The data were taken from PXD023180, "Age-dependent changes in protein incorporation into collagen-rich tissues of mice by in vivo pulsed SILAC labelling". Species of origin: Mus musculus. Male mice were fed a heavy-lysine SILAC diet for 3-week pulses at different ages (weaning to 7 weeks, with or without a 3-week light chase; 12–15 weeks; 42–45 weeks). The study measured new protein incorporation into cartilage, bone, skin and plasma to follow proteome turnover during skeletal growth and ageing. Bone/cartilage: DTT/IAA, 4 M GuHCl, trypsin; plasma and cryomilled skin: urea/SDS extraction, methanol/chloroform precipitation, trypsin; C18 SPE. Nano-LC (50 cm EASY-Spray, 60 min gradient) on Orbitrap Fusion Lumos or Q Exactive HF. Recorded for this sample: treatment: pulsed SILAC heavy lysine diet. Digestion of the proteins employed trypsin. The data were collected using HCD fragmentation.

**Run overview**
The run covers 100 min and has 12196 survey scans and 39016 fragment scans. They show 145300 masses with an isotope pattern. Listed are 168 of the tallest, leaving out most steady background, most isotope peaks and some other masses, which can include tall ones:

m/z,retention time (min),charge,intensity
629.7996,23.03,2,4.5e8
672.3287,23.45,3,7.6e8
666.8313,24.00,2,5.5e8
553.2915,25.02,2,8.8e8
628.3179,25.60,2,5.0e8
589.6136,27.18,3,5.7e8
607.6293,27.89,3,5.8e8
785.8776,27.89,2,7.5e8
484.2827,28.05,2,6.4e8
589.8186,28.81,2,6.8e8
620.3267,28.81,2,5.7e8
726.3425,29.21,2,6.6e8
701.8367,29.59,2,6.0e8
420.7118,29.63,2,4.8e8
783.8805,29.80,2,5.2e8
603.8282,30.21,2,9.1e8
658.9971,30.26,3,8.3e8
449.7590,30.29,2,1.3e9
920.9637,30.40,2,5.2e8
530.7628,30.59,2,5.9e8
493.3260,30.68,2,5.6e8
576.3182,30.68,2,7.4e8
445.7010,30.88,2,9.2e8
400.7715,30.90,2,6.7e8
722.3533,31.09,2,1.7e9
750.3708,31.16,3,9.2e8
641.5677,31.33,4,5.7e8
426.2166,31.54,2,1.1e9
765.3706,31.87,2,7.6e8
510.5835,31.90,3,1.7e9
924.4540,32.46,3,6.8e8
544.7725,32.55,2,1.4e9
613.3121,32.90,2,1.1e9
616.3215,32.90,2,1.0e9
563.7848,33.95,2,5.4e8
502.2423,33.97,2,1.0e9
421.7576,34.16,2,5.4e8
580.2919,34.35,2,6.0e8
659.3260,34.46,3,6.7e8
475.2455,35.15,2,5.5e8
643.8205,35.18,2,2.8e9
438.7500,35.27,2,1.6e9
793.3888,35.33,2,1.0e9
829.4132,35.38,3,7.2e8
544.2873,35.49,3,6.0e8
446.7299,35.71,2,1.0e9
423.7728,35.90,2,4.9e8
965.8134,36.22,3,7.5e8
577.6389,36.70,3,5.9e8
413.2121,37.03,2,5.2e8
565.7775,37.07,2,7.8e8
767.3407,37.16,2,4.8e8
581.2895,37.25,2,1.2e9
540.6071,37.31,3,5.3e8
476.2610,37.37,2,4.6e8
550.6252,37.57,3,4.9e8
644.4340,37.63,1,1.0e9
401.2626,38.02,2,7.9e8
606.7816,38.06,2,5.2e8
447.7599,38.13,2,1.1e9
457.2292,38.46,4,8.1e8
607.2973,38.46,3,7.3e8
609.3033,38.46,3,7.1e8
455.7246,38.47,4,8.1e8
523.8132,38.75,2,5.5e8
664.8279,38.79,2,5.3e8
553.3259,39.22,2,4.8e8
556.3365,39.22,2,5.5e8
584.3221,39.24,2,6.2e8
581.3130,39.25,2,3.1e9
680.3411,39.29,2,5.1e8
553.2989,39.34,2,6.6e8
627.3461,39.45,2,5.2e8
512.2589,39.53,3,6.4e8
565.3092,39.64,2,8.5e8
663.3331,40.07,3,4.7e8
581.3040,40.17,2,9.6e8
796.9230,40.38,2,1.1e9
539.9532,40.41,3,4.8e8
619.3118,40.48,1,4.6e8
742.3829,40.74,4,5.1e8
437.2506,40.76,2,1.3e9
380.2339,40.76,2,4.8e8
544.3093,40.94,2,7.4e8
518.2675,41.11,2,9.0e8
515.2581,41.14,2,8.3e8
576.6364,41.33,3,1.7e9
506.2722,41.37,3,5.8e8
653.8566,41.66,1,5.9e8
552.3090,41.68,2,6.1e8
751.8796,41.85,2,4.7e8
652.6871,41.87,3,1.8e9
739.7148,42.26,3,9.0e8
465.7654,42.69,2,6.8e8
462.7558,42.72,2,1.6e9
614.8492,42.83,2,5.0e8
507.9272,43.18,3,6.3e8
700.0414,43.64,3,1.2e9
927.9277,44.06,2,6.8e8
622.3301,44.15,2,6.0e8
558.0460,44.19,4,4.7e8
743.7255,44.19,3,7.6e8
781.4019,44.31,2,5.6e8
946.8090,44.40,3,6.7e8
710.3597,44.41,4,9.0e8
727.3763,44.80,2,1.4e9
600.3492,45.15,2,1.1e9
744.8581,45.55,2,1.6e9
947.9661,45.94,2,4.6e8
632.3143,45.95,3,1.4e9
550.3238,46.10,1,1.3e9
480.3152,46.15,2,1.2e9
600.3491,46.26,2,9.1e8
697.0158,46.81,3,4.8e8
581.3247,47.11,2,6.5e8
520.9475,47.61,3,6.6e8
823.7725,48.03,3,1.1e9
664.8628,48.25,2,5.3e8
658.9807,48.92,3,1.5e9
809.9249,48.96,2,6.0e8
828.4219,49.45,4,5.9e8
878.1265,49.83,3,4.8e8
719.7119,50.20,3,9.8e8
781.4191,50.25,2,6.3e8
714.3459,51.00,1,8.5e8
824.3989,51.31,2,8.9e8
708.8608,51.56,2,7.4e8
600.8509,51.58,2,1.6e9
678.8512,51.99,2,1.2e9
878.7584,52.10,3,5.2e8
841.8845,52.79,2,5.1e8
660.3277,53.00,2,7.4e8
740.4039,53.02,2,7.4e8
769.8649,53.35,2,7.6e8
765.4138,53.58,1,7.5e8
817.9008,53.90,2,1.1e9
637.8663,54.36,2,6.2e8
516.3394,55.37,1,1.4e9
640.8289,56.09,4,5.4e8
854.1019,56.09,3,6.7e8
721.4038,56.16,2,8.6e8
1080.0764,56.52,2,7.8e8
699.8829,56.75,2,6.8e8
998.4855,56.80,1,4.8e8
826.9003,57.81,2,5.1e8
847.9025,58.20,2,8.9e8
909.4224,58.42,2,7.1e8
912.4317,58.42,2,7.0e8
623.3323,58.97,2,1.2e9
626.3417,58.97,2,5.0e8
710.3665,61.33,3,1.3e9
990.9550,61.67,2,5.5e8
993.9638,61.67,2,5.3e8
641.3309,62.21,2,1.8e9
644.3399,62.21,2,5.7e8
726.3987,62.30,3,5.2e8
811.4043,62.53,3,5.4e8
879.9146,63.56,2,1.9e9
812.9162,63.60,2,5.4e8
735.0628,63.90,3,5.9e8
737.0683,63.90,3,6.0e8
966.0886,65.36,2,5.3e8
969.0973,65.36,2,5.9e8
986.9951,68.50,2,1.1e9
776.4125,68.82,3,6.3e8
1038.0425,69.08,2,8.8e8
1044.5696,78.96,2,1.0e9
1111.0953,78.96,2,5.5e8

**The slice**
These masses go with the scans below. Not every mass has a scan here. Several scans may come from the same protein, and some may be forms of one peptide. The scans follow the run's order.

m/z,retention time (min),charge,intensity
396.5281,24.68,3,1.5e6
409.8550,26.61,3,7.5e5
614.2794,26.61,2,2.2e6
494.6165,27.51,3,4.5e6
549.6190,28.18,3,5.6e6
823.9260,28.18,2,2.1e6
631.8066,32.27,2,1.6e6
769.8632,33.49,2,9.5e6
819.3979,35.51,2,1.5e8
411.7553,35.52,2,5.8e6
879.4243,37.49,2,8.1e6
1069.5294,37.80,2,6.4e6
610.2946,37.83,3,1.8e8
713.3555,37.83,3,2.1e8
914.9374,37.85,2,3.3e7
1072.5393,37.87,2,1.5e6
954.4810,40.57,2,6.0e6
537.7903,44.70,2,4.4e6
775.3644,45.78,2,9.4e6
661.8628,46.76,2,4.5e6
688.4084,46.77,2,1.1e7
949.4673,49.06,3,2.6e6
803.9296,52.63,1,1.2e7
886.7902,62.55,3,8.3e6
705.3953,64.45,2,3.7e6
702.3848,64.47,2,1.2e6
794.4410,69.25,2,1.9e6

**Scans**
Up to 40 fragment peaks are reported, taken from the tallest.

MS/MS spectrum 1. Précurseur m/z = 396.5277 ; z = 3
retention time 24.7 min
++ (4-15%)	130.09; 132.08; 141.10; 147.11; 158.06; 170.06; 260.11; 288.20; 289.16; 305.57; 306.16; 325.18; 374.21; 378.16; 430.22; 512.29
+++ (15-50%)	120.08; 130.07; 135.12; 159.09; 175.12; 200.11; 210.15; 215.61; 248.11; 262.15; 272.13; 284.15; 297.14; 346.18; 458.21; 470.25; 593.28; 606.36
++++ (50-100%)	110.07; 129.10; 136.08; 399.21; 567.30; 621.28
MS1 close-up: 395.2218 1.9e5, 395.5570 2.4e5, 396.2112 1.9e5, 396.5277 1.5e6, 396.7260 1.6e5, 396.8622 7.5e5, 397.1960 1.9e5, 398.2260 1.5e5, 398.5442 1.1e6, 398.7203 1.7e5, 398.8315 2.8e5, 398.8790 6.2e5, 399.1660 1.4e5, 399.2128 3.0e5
Peak identities: y1 +R = 175.12; y2 +S = 262.15; y3 +H = 399.21; y3^2 = 200.11; y4 +A = 470.25; y5 +P = 567.30; y5^2 = 284.15; b2 +RD = 272.13; b3 +W = 458.21; b4 +Y = 621.28; a3 = 430.22; a4 = 593.28; int(PAH) = 306.16; imm H = 110.07; imm Y = 136.08; imm W = 159.09
Possible identities: {"RDWYPAHSR": "almost certain"}
From: Heat shock protein beta-1 (Hspb1, P14602)

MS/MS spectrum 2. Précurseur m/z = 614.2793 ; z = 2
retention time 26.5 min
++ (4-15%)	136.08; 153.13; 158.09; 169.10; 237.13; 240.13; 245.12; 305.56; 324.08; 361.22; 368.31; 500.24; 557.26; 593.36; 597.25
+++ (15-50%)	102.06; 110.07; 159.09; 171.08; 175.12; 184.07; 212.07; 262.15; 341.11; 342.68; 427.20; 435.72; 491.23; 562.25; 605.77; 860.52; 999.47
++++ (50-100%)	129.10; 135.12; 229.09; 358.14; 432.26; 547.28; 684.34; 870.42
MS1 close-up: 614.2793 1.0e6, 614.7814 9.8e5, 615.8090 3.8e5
Peak identities: y1 +R = 175.12; y2 +S = 262.15; y3 +V = 361.22; y4 +A = 432.26; y5 +D = 547.28; y6 +H = 684.34; y6^2 = 342.68; y7 +W = 870.42; y7^2 = 435.72; y8 +E = 999.47; y8^2 = 500.24; y9^2 +N = 557.26; b2 +NN = 229.09; b3 +E = 358.14; y1-NH3 = 158.09; y2-NH3 = 245.12; y7-NH3^2 = 427.20; y8-H2O^2 = 491.23; b2-NH3 = 212.07; b3-NH3 = 341.11; prec-NH3^2 = 605.77; imm E = 102.06; imm H = 110.07; imm W = 159.09
Possible identities: {"NNEWHDAVSR": "almost certain"}
From: Aldehyde dehydrogenase, mitochondrial (Aldh2, P47738)

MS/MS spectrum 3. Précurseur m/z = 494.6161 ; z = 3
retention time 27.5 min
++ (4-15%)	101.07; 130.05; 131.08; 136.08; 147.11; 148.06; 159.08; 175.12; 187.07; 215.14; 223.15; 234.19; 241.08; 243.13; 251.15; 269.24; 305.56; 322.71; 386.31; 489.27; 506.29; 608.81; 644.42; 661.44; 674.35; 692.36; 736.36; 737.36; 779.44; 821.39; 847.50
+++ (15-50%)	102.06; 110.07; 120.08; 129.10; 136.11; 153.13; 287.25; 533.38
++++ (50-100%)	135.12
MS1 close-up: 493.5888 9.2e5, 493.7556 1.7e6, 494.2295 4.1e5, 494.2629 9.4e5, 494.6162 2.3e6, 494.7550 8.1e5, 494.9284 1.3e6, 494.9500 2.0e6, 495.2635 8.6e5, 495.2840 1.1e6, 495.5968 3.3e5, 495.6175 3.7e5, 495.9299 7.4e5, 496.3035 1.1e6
Peak identities: y1 +K(+6) = 153.13; y2 +K(+6) = 287.25; y3 +V = 386.31; y4 +F = 533.38; y5 +Q = 661.44; y7 +GE = 847.50; y11^2 = 674.35; b4 = 506.29; b6 +EG = 692.36; b7 +E = 821.39; y1-H2O = 135.12; y1-NH3 = 136.11; y2-H2O = 269.24; y5-NH3 = 644.42; y5-NH3^2 = 322.71; y10-H2O^2 = 608.81; imm Q = 101.07; imm E = 102.06; imm F = 120.08
Possible identities: {"K(+6)LEEEGEQFVK(+6)K(+6)": "almost certain"}
From: Sterol carrier protein 2 (Scp2, P32020)

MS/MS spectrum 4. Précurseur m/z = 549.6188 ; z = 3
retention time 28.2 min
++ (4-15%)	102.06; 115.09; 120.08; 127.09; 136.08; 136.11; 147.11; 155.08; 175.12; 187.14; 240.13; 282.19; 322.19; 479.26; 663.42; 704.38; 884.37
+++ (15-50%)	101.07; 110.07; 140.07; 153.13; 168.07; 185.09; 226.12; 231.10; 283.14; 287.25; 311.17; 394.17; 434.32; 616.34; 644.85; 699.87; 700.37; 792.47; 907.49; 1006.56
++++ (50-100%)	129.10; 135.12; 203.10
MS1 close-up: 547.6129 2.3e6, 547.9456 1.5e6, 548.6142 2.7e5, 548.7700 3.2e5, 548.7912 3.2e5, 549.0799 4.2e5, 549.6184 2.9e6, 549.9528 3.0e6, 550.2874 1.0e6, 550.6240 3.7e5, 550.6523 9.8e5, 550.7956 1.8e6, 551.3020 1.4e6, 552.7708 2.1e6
Peak identities: y1 +K(+6) = 153.13; y2 +K(+6) = 287.25; y3 +F = 434.32; y5 +TQ = 663.42; y6 +E = 792.47; y7 +D = 907.49; y8 +V = 1006.56; y10^2 +PQ = 616.34; y11^2 +G = 644.85; b2 +TE = 231.10; y1-H2O = 135.12; y1-NH3 = 136.11; y12-H2O^2 = 699.87; y12-NH3^2 = 700.37; a2 = 203.10; int(GP-CO) = 127.09; int(GP) = 155.08; int(PQ) = 226.12; int(FK(+6)) = 282.19; int(QGP) = 283.14; imm Q = 101.07; imm E = 102.06; imm F = 120.08
Possible identities: {"TEQGPQVDETQFK(+6)K(+6)": "almost certain"}
From: Aldehyde dehydrogenase, mitochondrial (Aldh2, P47738)

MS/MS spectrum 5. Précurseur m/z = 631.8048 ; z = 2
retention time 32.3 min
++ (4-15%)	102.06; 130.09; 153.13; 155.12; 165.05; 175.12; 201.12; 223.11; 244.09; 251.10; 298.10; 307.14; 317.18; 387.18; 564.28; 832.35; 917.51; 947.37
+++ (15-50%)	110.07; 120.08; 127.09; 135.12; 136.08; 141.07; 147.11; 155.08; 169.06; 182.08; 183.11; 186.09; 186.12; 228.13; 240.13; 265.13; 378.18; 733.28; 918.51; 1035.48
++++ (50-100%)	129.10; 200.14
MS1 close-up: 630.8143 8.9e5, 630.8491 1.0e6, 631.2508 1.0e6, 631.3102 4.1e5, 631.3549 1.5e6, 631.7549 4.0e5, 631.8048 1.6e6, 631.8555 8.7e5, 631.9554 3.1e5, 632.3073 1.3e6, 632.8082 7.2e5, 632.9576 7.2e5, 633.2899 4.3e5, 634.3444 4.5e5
Peak identities: y1 +K = 147.11; y2 +C(cam) = 307.14; y3 +A = 378.18; y5 +SV = 564.28; y10 = 1035.48; b2 +NL = 228.13; y1-H2O = 129.10; y1-NH3 = 130.09; a2 = 200.14; int(GGE) = 244.09; imm E = 102.06
Possible identities: {"NLGGEEVSVAC(cam)K": "highly likely"}
From: Alpha-2-HS-glycoprotein (Ahsg, P29699)

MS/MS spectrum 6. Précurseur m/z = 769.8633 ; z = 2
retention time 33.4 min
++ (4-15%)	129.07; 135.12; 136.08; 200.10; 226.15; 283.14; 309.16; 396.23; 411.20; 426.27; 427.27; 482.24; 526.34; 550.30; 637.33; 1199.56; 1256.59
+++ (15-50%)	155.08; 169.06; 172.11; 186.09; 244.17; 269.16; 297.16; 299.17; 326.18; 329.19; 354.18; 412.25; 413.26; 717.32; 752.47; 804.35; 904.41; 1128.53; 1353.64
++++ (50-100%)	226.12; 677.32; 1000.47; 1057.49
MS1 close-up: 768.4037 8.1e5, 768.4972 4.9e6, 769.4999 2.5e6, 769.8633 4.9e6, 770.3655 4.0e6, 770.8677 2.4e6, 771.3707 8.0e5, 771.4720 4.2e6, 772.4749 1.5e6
Peak identities: y3 +PGR = 329.19; y6 +PMC(cam) = 717.32; y7 +S = 804.35; y9 +PV = 1000.47; y10 +G = 1057.49; y11 +A = 1128.53; y12 +A = 1199.56; y13 +G = 1256.59; y14 +P = 1353.64; y14^2 = 677.32; b2 +GQ = 186.09; b3 +P = 283.14; b5 +GA = 411.20; b6 +A = 482.24; b2-NH3 = 169.06; int(GA) = 129.07; int(PG) = 155.08; int(GAA) = 200.10; int(QP) = 226.12; int(PGAA) = 297.16; int(QPGA) = 354.18
Possible identities: {"GQPGAAGPVSPMC(cam)PGR": "almost certain"}
From: Alpha-2-HS-glycoprotein (Ahsg, P29699)

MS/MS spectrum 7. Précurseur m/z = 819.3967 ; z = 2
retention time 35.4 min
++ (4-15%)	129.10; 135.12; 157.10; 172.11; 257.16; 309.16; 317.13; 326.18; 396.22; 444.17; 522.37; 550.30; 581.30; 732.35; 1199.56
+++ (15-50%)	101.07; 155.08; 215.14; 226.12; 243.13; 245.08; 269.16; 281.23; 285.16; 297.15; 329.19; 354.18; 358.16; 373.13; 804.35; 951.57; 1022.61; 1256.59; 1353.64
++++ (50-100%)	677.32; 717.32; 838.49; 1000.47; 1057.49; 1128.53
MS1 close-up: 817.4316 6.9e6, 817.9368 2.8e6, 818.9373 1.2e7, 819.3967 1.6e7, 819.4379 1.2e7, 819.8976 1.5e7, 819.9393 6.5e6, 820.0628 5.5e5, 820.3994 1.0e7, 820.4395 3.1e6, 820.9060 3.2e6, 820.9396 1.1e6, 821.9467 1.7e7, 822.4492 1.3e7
Compared with scan 6, this peptide measures about 99.07 Da heavier. Shared peaks include that scan's y7, y9, y10, y11, y12, y13, y14 and y14^2. Moved by the same mass: that scan's b2 to 285.16 (b3 here), b6 to 581.30 (b7 here).
Peak identities: y3 +PGR = 329.19; y6 +PMC(cam) = 717.32; y7 +S = 804.35; y9 +PV = 1000.47; y10 +G = 1057.49; y11 +A = 1128.53; y12 +A = 1199.56; y13 +G = 1256.59; y14 +P = 1353.64; y14^2 = 677.32; b2 +VG = 157.10; b3 +Q = 285.16; b7 = 581.30; y15-H2O^2 = 732.35; a2 = 129.10; a3 = 257.16; int(PG) = 155.08; int(QP) = 226.12; int(PGAA) = 297.15; int(QPGA) = 354.18; imm Q = 101.07
Possible identities: {"VGQPGAAGPVSPMC(cam)PGR": "almost certain"}
From: Alpha-2-HS-glycoprotein (Ahsg, P29699)

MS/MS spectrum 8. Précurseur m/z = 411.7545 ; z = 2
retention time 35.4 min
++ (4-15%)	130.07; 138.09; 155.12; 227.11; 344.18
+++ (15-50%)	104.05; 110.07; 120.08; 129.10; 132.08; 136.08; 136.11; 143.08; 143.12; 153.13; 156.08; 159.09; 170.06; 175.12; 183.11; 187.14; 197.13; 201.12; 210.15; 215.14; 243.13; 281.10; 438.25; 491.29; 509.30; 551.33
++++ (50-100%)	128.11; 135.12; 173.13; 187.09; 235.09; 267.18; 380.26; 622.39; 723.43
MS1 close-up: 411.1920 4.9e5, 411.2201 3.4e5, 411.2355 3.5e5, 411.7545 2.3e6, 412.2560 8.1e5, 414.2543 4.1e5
Peak identities: y1 +K(+6) = 153.13; y2 +G = 210.15; y3 +G = 267.18; y4 +L = 380.26; y5 +E = 509.30; y6 +L = 622.39; y7 +T = 723.43; b2 +VT = 201.12; y1-H2O = 135.12; y1-NH3 = 136.11; y5-H2O = 491.29; b2-H2O = 183.11; a2 = 173.13; int(TL-CO) = 187.14; int(TL-H2O) = 197.13; int(TL) = 215.14; int(LE) = 243.13; int(TLE) = 344.18
Possible identities: {"VTLELGGK(+6)": "almost certain"}
From: Aldehyde dehydrogenase, mitochondrial (Aldh2, P47738) (or a close relative)

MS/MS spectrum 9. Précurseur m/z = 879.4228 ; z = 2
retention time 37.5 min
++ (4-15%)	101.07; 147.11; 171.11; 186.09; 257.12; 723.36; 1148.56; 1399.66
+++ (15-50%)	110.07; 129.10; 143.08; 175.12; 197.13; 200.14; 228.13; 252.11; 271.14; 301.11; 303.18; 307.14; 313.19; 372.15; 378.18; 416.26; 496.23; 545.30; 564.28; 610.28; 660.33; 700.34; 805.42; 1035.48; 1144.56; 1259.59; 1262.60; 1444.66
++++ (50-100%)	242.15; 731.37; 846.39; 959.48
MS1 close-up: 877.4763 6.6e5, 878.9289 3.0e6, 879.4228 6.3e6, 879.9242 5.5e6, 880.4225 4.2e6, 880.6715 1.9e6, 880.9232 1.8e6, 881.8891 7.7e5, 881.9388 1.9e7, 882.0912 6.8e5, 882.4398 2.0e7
Against scan 5, the neutral mass is about 495.24 Da heavier. The peaks in common include that scan's b2, y1, y2, y3, y5 and y10.
Peak identities: y1 +K = 147.11; y2 +C(cam) = 307.14; y3 +A = 378.18; y5 +SV = 564.28; y10 = 1035.48; y11 +L = 1148.56; y12 +N = 1262.60; y13 +H = 1399.66; y13^2 = 700.34; b2 +NL = 228.13; b4 +MH = 496.23; b5 +N = 610.28; b6 +L = 723.36; y1-H2O = 129.10; a2 = 200.14; imm H = 110.07
Possible identities: {"NLMHNLGGEEVSVAC(cam)K": "almost certain"}
From: Alpha-2-HS-glycoprotein (Ahsg, P29699)

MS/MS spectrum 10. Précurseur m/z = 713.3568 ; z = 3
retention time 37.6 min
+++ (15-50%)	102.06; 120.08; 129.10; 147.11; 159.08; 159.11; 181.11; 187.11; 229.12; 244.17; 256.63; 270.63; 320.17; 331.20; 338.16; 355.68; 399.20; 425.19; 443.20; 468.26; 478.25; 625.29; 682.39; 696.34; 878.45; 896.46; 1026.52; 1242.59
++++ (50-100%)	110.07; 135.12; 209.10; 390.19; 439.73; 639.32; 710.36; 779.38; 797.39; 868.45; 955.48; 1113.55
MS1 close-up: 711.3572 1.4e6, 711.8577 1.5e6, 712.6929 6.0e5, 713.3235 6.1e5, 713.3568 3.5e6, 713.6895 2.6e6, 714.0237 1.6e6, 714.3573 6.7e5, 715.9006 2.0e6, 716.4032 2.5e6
Peak identities: y1 +K = 147.11; y2 +P = 244.17; y3 +S = 331.20; y4 +H = 468.26; y6 +TL = 682.39; y8 +GE = 868.45; y9 +S = 955.48; y9^2 = 478.25; y10 +A = 1026.52; y11 +S = 1113.55; y12 +E = 1242.59; b2 +HA = 209.10; b4 +FS = 443.20; b5^2 +P = 270.63; b6 +V = 639.32; b6^2 = 320.17; b7 +A = 710.36; b7^2 = 355.68; b8 +S = 797.39; b8^2 = 399.20; b9 +V = 896.46; y1-H2O = 129.10; b3-H2O = 338.16; b4-H2O = 425.19; b8-H2O = 779.38; b8-H2O^2 = 390.19; b9-H2O = 878.45; b9-H2O^2 = 439.73; a2 = 181.11; int(AS) = 159.08; int(SV-CO) = 159.11; int(SV) = 187.11; int(VE) = 229.12; imm E = 102.06; imm H = 110.07; imm F = 120.08
Possible identities: {"HAFSPVASVESASGETLHSPK": "almost certain"}
From: Alpha-2-HS-glycoprotein (Ahsg, P29699)

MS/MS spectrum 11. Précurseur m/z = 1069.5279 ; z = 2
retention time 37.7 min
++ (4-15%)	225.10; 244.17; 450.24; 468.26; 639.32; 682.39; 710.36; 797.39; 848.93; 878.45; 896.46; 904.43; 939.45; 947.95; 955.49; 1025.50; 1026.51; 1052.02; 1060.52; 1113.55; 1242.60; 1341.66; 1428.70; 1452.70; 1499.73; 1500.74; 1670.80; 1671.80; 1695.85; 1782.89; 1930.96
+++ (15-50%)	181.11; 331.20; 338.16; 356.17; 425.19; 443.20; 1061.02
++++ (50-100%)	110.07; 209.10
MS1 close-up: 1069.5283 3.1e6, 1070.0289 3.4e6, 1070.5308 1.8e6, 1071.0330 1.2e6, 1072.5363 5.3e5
The same neutral mass as scan 10, at another charge and at about the same time. Shared peaks include that scan's y2, y3, y4, y6, y9, y10, y11 and y12.
Peak identities: y2 +PK = 244.17; y3 +S = 331.20; y4 +H = 468.26; y6 +TL = 682.39; y9 +SGE = 955.49; y10 +A = 1026.51; y11 +S = 1113.55; y12 +E = 1242.60; y13 +V = 1341.66; y14 +S = 1428.70; y15 +A = 1499.73; y17 +PV = 1695.85; y18 +S = 1782.89; b2 +HA = 209.10; b3 +F = 356.17; b4 +S = 443.20; b6 +PV = 639.32; b7 +A = 710.36; b8 +S = 797.39; b9 +V = 896.46; b10 +E = 1025.50; b17 = 1670.80; b18^2 +H = 904.43; b19^2 +S = 947.95; y4-H2O = 450.24; b3-H2O = 338.16; b4-H2O = 425.19; b9-H2O = 878.45; a2 = 181.11; prec-H2O^2 = 1060.52; prec-NH3^2 = 1061.02; int(HS) = 225.10; imm H = 110.07; y15 isotope = 1500.74; b17 isotope = 1671.80
Possible identities: {"HAFSPVASVESASGETLHSPK": "almost certain"}
From: Alpha-2-HS-glycoprotein (Ahsg, P29699)

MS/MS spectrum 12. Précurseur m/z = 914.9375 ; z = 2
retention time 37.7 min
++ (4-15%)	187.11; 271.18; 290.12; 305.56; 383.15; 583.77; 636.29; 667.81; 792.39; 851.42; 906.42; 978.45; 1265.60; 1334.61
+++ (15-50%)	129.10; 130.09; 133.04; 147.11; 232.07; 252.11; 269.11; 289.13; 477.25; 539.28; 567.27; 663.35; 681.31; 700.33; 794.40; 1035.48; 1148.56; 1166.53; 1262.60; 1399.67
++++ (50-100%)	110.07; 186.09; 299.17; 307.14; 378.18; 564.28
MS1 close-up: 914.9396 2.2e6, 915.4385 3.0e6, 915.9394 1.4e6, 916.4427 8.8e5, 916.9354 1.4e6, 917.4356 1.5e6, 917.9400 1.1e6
Relative to scan 9, the neutral mass is about 71.03 Da heavier. Recurring here: that scan's y2, y3, y5, y10, y11, y12, y13 and y13^2. Moved by the same mass: that scan's b2 to 299.17 (b3 here), b4 to 567.27 (b5 here), b5 to 681.31 (b6 here), b6 to 794.40 (b7 here).
Peak identities: y1 +K = 147.11; y2 +C(cam) = 307.14; y3 +A = 378.18; y4 +V = 477.25; y5 +S = 564.28; y6 +V = 663.35; y7 +E = 792.39; y9 +GE = 978.45; y10 +G = 1035.48; y11 +L = 1148.56; y12 +N = 1262.60; y13 +H = 1399.67; y13^2 = 700.33; b2 +AN = 186.09; b3 +L = 299.17; b5 +MH = 567.27; b6 +N = 681.31; b7 +L = 794.40; b8 +G = 851.42; b11 +GEE = 1166.53; b11^2 = 583.77; b12 +V = 1265.60; y1-H2O = 129.10; y1-NH3 = 130.09; y2-H2O = 289.13; y2-NH3 = 290.12; b13-H2O = 1334.61; b13-H2O^2 = 667.81; a3 = 271.18; a5 = 539.28; prec-NH3^2 = 906.42; int(VS) = 187.11; int(AC(cam)) = 232.07; int(HN) = 252.11; int(MH) = 269.11; int(MHN) = 383.15; imm H = 110.07; imm C(cam) = 133.04
Possible identities: {"ANLMHNLGGEEVSVAC(cam)K": "almost certain"}
From: Alpha-2-HS-glycoprotein (Ahsg, P29699)

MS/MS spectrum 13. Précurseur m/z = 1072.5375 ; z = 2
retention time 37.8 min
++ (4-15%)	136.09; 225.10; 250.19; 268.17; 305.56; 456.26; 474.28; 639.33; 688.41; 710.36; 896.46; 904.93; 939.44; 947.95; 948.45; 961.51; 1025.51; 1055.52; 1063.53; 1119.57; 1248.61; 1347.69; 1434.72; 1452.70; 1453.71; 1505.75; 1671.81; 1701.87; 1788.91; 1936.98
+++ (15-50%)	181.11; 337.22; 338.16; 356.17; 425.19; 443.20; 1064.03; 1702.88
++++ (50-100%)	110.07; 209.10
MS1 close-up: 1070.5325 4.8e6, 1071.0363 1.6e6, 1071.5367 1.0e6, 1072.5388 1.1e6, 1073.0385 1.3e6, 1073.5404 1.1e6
Compared with scan 10, the neutral mass is about 6.01 Da heavier. Recurring here: scan 10's b2, b4, b6, b7 and b9. Shifted by that mass: that scan's y3 to 337.22, y4 to 474.28, y6 to 688.41, y9 to 961.51, y11 to 1119.57.
Peak identities: y2 +PK(+6) = 250.19; y3 +S = 337.22; y4 +H = 474.28; y6 +TL = 688.41; y9 +SGE = 961.51; y11 +SA = 1119.57; y12 +E = 1248.61; y13 +V = 1347.69; y14 +S = 1434.72; y15 +A = 1505.75; y17 +PV = 1701.87; y18 +S = 1788.91; b2 +HA = 209.10; b3 +F = 356.17; b4 +S = 443.20; b6 +PV = 639.33; b7 +A = 710.36; b9 +SV = 896.46; b10 +E = 1025.51; b19^2 = 947.95; y4-H2O = 456.26; b3-H2O = 338.16; b4-H2O = 425.19; a2 = 181.11; prec-H2O^2 = 1063.53; prec-NH3^2 = 1064.03; int(HS) = 225.10; int(PVA) = 268.17; imm H = 110.07; b19^2 isotope = 948.45; y17 isotope = 1702.88
Possible identities: {"HAFSPVASVESASGETLHSPK(+6)": "almost certain"}
From: Alpha-2-HS-glycoprotein (Ahsg, P29699)

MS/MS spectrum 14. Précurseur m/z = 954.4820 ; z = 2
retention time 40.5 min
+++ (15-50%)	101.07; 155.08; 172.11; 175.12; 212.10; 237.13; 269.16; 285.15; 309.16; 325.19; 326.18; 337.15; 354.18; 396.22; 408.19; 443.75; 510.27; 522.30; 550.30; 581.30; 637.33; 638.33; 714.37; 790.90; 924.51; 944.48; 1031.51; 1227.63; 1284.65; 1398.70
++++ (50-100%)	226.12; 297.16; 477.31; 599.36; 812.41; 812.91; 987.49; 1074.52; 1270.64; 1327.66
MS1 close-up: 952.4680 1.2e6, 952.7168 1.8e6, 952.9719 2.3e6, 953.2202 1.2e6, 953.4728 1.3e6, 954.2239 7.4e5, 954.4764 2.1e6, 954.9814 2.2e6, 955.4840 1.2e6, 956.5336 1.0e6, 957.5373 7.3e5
Peak identities: y1 +R = 175.12; y5 = 599.36; y8 +PMC(cam) = 987.49; y9 +S = 1074.52; y11 +PV = 1270.64; y12 +G = 1327.66; y13 +A = 1398.70; y16^2 +PGA = 812.41; b3 +VGQ = 285.15; b6 +PGA = 510.27; b7 +A = 581.30; b8 +G = 638.33; int(PGA) = 226.12; int(PGAA) = 297.16; int(AGPV) = 325.19; int(QPGA) = 354.18; imm Q = 101.07; y16^2 isotope = 812.91
Possible identities: {"VGQPGAAGPVSPMC(cam)PGR(cit)IR": "about even"}
From: Alpha-2-HS-glycoprotein (Ahsg, P29699), if the peptide is right

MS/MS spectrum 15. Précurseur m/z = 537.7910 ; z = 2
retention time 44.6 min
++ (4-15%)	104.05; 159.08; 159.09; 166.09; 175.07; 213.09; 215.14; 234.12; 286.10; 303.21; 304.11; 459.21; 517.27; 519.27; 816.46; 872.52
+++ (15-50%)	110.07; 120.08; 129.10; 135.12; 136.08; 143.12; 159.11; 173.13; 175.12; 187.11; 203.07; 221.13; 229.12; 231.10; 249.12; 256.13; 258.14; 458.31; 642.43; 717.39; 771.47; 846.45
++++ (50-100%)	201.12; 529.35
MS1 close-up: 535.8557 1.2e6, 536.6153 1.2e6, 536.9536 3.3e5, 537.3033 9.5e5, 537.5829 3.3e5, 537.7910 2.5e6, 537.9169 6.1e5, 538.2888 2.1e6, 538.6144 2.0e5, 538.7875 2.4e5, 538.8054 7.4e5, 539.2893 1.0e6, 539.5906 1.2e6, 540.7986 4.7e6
Peak identities: y1 +R = 175.12; y4 +AVL = 458.31; y5 +A = 529.35; y6 +L = 642.43; y7 +E = 771.47; y8 +T = 872.52; b2 +SD = 203.07; b3 +T = 304.11; b3-H2O = 286.10; a2 = 175.07; int(DTEL) = 459.21
Possible identities: {"SDTELAAVLR": "almost certain"}
From: Emerin (Emd, O08579)

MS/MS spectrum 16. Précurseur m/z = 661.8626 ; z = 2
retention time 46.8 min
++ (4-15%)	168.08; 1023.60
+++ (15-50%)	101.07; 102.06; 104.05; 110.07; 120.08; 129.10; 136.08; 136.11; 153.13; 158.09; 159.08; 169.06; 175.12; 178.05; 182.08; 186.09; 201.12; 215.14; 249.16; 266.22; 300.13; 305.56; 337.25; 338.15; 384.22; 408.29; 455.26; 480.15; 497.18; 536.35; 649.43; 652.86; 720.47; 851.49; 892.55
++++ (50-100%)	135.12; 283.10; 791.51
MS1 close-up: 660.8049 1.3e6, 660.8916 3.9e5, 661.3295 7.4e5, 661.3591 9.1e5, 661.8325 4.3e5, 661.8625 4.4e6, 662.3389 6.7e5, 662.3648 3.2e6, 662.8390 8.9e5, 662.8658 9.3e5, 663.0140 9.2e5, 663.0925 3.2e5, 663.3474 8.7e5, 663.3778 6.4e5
Peak identities: y1 +K(+6) = 153.13; y2 +L = 266.22; y3 +A = 337.25; y4 +A = 408.29; y5 +Q = 536.35; y6 +L = 649.43; y7 +A = 720.47; y8 +A = 791.51; y9 +T = 892.55; y10 +M = 1023.60; b2 +QG = 186.09; b3 +N = 300.13; y1-H2O = 135.12; y1-NH3 = 136.11; b2-H2O = 168.08; b2-NH3 = 169.06; b3-NH3 = 283.10; a1 = 101.07; a2 = 158.09; prec-H2O^2 = 652.86; int(AALQ) = 384.22; imm M = 104.05
Possible identities: {"QGNMTAALQAALK(+6)": "almost certain"}
From: Actin-related protein 2/3 complex subunit 5 (Arpc5, Q9CPW4)

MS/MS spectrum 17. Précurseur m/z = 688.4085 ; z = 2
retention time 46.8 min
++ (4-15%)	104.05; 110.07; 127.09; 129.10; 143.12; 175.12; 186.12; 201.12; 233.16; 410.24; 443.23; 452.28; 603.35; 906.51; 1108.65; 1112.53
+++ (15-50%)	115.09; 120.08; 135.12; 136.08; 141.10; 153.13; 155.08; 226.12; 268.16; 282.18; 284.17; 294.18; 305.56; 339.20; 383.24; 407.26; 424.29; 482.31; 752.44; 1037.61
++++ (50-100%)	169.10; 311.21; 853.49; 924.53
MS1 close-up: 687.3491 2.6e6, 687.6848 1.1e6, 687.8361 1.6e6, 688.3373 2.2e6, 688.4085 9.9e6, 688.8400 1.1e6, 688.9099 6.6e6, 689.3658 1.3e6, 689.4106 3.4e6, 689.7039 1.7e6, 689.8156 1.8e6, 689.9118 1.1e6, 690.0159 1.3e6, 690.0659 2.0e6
Peak identities: y1 +K(+6) = 153.13; y2 +M = 284.17; y3 +V = 383.24; y4 +V = 482.31; y7 +GNV = 752.44; y8 +T = 853.49; y9 +A = 924.53; y10 +L = 1037.61; y11 +A = 1108.65; y12^2 +P = 603.35; b3 +LGP = 268.16; b4 +A = 339.20; b5 +L = 452.28; y1-H2O = 135.12; y9-H2O = 906.51; a2 = 143.12; a4 = 311.21; a5 = 424.29; int(GP-CO) = 127.09; int(PA-CO) = 141.10; int(GP) = 155.08; int(PA) = 169.10; int(GPA) = 226.12; int(PAL) = 282.18; imm M = 104.05
Possible identities: {"LGPALATGNVVVMK(+6)": "almost certain"}
From: Aldehyde dehydrogenase, mitochondrial (Aldh2, P47738)

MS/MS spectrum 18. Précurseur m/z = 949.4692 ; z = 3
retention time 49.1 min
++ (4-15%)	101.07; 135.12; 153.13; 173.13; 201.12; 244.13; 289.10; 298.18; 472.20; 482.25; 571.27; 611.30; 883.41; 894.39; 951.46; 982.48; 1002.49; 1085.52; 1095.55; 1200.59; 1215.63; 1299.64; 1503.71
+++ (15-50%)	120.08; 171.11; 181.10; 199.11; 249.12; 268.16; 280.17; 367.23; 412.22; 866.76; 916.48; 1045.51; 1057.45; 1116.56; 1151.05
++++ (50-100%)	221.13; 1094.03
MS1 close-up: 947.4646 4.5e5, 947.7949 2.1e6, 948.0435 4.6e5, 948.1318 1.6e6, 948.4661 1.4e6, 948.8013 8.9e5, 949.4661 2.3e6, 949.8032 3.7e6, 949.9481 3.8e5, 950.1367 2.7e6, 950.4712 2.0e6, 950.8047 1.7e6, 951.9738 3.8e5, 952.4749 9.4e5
Peak identities: y1 +K(+6) = 153.13; y2 +D = 268.16; y3 +V = 367.23; y4 +D = 482.25; y5 +E = 611.30; y8 +GNK(+6) = 916.48; y9 +E = 1045.51; y10 +A = 1116.56; y11 +V = 1215.63; y17^2 = 951.46; y20^2 +PST = 1094.03; y21^2 +N = 1151.05; y22^2 +V = 1200.59; y24^2 +PT = 1299.64; y24^3 = 866.76; b2 +TF = 249.12; b10 = 1002.49; b14 = 1503.71; y1-H2O = 135.12; y20-NH3^2 = 1085.52; a2 = 221.13; int(VA) = 171.11; int(TV-CO) = 173.13; int(PT-H2O) = 181.10; int(PT) = 199.11; int(TV) = 201.12; int(PTV-H2O) = 280.17; int(C(cam)Q) = 289.10; int(PTV) = 298.18; int(PTVN) = 412.22; int(PSTGE) = 472.20; int(PSTGEV) = 571.27; imm Q = 101.07; imm F = 120.08
Possible identities: {"TFPTVNPSTGEVIC(cam)QVAEGNK(+6)EDVDK(+6)": "almost certain"}
From: Aldehyde dehydrogenase, mitochondrial (Aldh2, P47738)

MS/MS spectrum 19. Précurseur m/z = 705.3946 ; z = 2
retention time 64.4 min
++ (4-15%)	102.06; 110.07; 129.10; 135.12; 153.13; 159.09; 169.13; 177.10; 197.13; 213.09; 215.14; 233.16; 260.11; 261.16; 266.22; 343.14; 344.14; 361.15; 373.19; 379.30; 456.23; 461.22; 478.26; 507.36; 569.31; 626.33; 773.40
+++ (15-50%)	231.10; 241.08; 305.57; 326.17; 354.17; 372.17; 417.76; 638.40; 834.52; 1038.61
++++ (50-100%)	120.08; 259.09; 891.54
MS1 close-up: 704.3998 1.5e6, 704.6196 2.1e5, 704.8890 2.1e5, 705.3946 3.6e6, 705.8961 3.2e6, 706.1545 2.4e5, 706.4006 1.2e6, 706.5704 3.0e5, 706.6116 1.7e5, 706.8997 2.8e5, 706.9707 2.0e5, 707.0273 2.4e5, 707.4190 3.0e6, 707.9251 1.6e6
Peak identities: y1 +K(+6) = 153.13; y2 +L = 266.22; y3 +I = 379.30; y4 +Q = 507.36; y5 +M = 638.40; y7 +PV = 834.52; y7^2 = 417.76; y8 +G = 891.54; y9 +F = 1038.61; b2 +EE = 259.09; b3 +I = 372.17; y1-H2O = 135.12; b2-H2O = 241.08; b3-H2O = 354.17; a1 = 102.06; a2 = 231.10; int(PV-CO) = 169.13; int(PV) = 197.13; int(IF-CO) = 233.16; int(MQ) = 260.11; int(IF) = 261.16; int(MQI) = 373.19; int(PVMQ) = 456.23; int(PVMQI) = 569.31; imm F = 120.08
Possible identities: {"EEIFGPVMQILK(+6)": "almost certain"}
From: Aldehyde dehydrogenase, mitochondrial (Aldh2, P47738)

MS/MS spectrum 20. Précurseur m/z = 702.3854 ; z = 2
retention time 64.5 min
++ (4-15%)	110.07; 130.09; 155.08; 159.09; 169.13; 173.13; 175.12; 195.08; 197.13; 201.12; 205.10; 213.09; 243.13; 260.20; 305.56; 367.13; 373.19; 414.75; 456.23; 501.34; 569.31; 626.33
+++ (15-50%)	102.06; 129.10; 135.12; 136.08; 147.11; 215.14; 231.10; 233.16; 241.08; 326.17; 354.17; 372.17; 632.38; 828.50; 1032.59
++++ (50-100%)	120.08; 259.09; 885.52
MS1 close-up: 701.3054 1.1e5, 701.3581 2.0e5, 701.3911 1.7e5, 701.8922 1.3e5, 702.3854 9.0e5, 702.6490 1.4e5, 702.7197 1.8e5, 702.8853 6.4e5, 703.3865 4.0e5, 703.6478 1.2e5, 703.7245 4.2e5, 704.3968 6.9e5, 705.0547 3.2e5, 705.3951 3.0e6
Against scan 19, the neutral mass is about 6.02 Da lighter. The peaks in common include that scan's b2 and b3. Moved by the same mass: that scan's y1 to 147.11, y2 to 260.20, y4 to 501.34, y5 to 632.38, y7 to 828.50.
Peak identities: y1 +K = 147.11; y2 +L = 260.20; y4 +QI = 501.34; y5 +M = 632.38; y7 +PV = 828.50; y7^2 = 414.75; y8 +G = 885.52; y9 +F = 1032.59; b2 +EE = 259.09; b3 +I = 372.17; y1-H2O = 129.10; y1-NH3 = 130.09; b2-H2O = 241.08; b3-H2O = 354.17; a1 = 102.06; a2 = 231.10; int(GP) = 155.08; int(PV-CO) = 169.13; int(PV) = 197.13; int(FG) = 205.10; int(EI-CO) = 215.14; int(EI) = 243.13; int(MQI) = 373.19; int(PVMQ) = 456.23; int(PVMQI) = 569.31; imm F = 120.08
Possible identities: {"EEIFGPVMQILK": "almost certain"}
From: Aldehyde dehydrogenase, mitochondrial (Aldh2, P47738)

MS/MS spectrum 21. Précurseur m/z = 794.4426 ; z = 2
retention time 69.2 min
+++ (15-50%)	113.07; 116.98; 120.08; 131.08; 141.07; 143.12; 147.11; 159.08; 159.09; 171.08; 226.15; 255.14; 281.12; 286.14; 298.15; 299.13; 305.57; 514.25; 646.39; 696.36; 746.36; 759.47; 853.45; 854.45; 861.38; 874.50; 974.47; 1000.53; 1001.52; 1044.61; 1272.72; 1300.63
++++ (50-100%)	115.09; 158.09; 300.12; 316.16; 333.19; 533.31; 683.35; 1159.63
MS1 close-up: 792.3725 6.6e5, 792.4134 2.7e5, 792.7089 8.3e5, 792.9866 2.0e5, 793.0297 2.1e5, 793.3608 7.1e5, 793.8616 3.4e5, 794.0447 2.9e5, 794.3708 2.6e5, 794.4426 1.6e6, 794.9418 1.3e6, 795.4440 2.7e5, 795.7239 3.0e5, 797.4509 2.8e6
Peak identities: y1 +K = 147.11; y2 +W = 333.19; y4 +SI = 533.31; y5 +I = 646.39; y6 +L = 759.47; y7 +D = 874.50; y9 +GL = 1044.61; y10 +D = 1159.63; y11 +L = 1272.72; b2 +GT = 159.08; b3 +R(cit) = 316.16; b2-H2O = 141.07; b3-H2O = 298.15; b3-NH3 = 299.13; a2 = 131.08; int(LDG) = 286.14; imm W = 159.09
Possible identities: {"GTR(cit)LDGLDLISIWK": "highly likely"}
From: Alkaline phosphatase, tissue-nonspecific isozyme (Alpl, P09242)

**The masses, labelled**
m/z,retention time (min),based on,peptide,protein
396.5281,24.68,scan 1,RDWYPAHSR,Hspb1
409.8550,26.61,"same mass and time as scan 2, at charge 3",NNEWHDAVSR,Aldh2
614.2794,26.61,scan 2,NNEWHDAVSR,Aldh2
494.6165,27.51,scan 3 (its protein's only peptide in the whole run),K(+6)LEEEGEQFVK(+6)K(+6),Scp2 (rests on one peptide)
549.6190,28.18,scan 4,TEQGPQVDETQFK(+6)K(+6),Aldh2
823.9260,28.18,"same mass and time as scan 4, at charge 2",TEQGPQVDETQFK(+6)K(+6),Aldh2
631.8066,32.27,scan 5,NLGGEEVSVAC(cam)K,Ahsg
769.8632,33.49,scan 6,GQPGAAGPVSPMC(cam)PGR,Ahsg
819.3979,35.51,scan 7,VGQPGAAGPVSPMC(cam)PGR,Ahsg
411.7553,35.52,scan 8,VTLELGGK(+6),Aldh2 (or a close relative)
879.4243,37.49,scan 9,NLMHNLGGEEVSVAC(cam)K,Ahsg
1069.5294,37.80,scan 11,HAFSPVASVESASGETLHSPK,Ahsg
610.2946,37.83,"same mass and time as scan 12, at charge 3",ANLMHNLGGEEVSVAC(cam)K,Ahsg
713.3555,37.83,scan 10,HAFSPVASVESASGETLHSPK,Ahsg
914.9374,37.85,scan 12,ANLMHNLGGEEVSVAC(cam)K,Ahsg
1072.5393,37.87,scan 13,HAFSPVASVESASGETLHSPK(+6),Ahsg
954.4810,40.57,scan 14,VGQPGAAGPVSPMC(cam)PGR(cit)IR (only a guess),"Ahsg, if the peptide is right"
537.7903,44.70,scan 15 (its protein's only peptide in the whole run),SDTELAAVLR,Emd (rests on one peptide)
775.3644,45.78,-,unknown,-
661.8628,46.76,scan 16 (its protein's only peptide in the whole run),QGNMTAALQAALK(+6),Arpc5 (rests on one peptide)
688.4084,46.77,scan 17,LGPALATGNVVVMK(+6),Aldh2
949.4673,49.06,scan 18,TFPTVNPSTGEVIC(cam)QVAEGNK(+6)EDVDK(+6),Aldh2
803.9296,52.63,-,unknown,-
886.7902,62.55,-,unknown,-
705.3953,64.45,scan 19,EEIFGPVMQILK(+6),Aldh2
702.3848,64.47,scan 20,EEIFGPVMQILK,Aldh2
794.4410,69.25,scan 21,GTR(cit)LDGLDLISIWK,Alpl

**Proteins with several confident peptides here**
- Scans 2, 4, 8, 17, 18, 19 and 20: 6 peptides of Aldehyde dehydrogenase, mitochondrial (Aldh2, P47738). These scans cover residues 44-53, 55-80, 198-211, 284-291, 358-371 and 417-428 of its 519 residues. 1 of the peptides could also come from a close relative.
- Scans 5, 6, 7, 9, 10, 11, 12 and 13: 6 peptides of Alpha-2-HS-glycoprotein (Ahsg, P29699). These scans cover residues 232-248 and 302-339 of its 345 residues. Scan 14 may belong here too.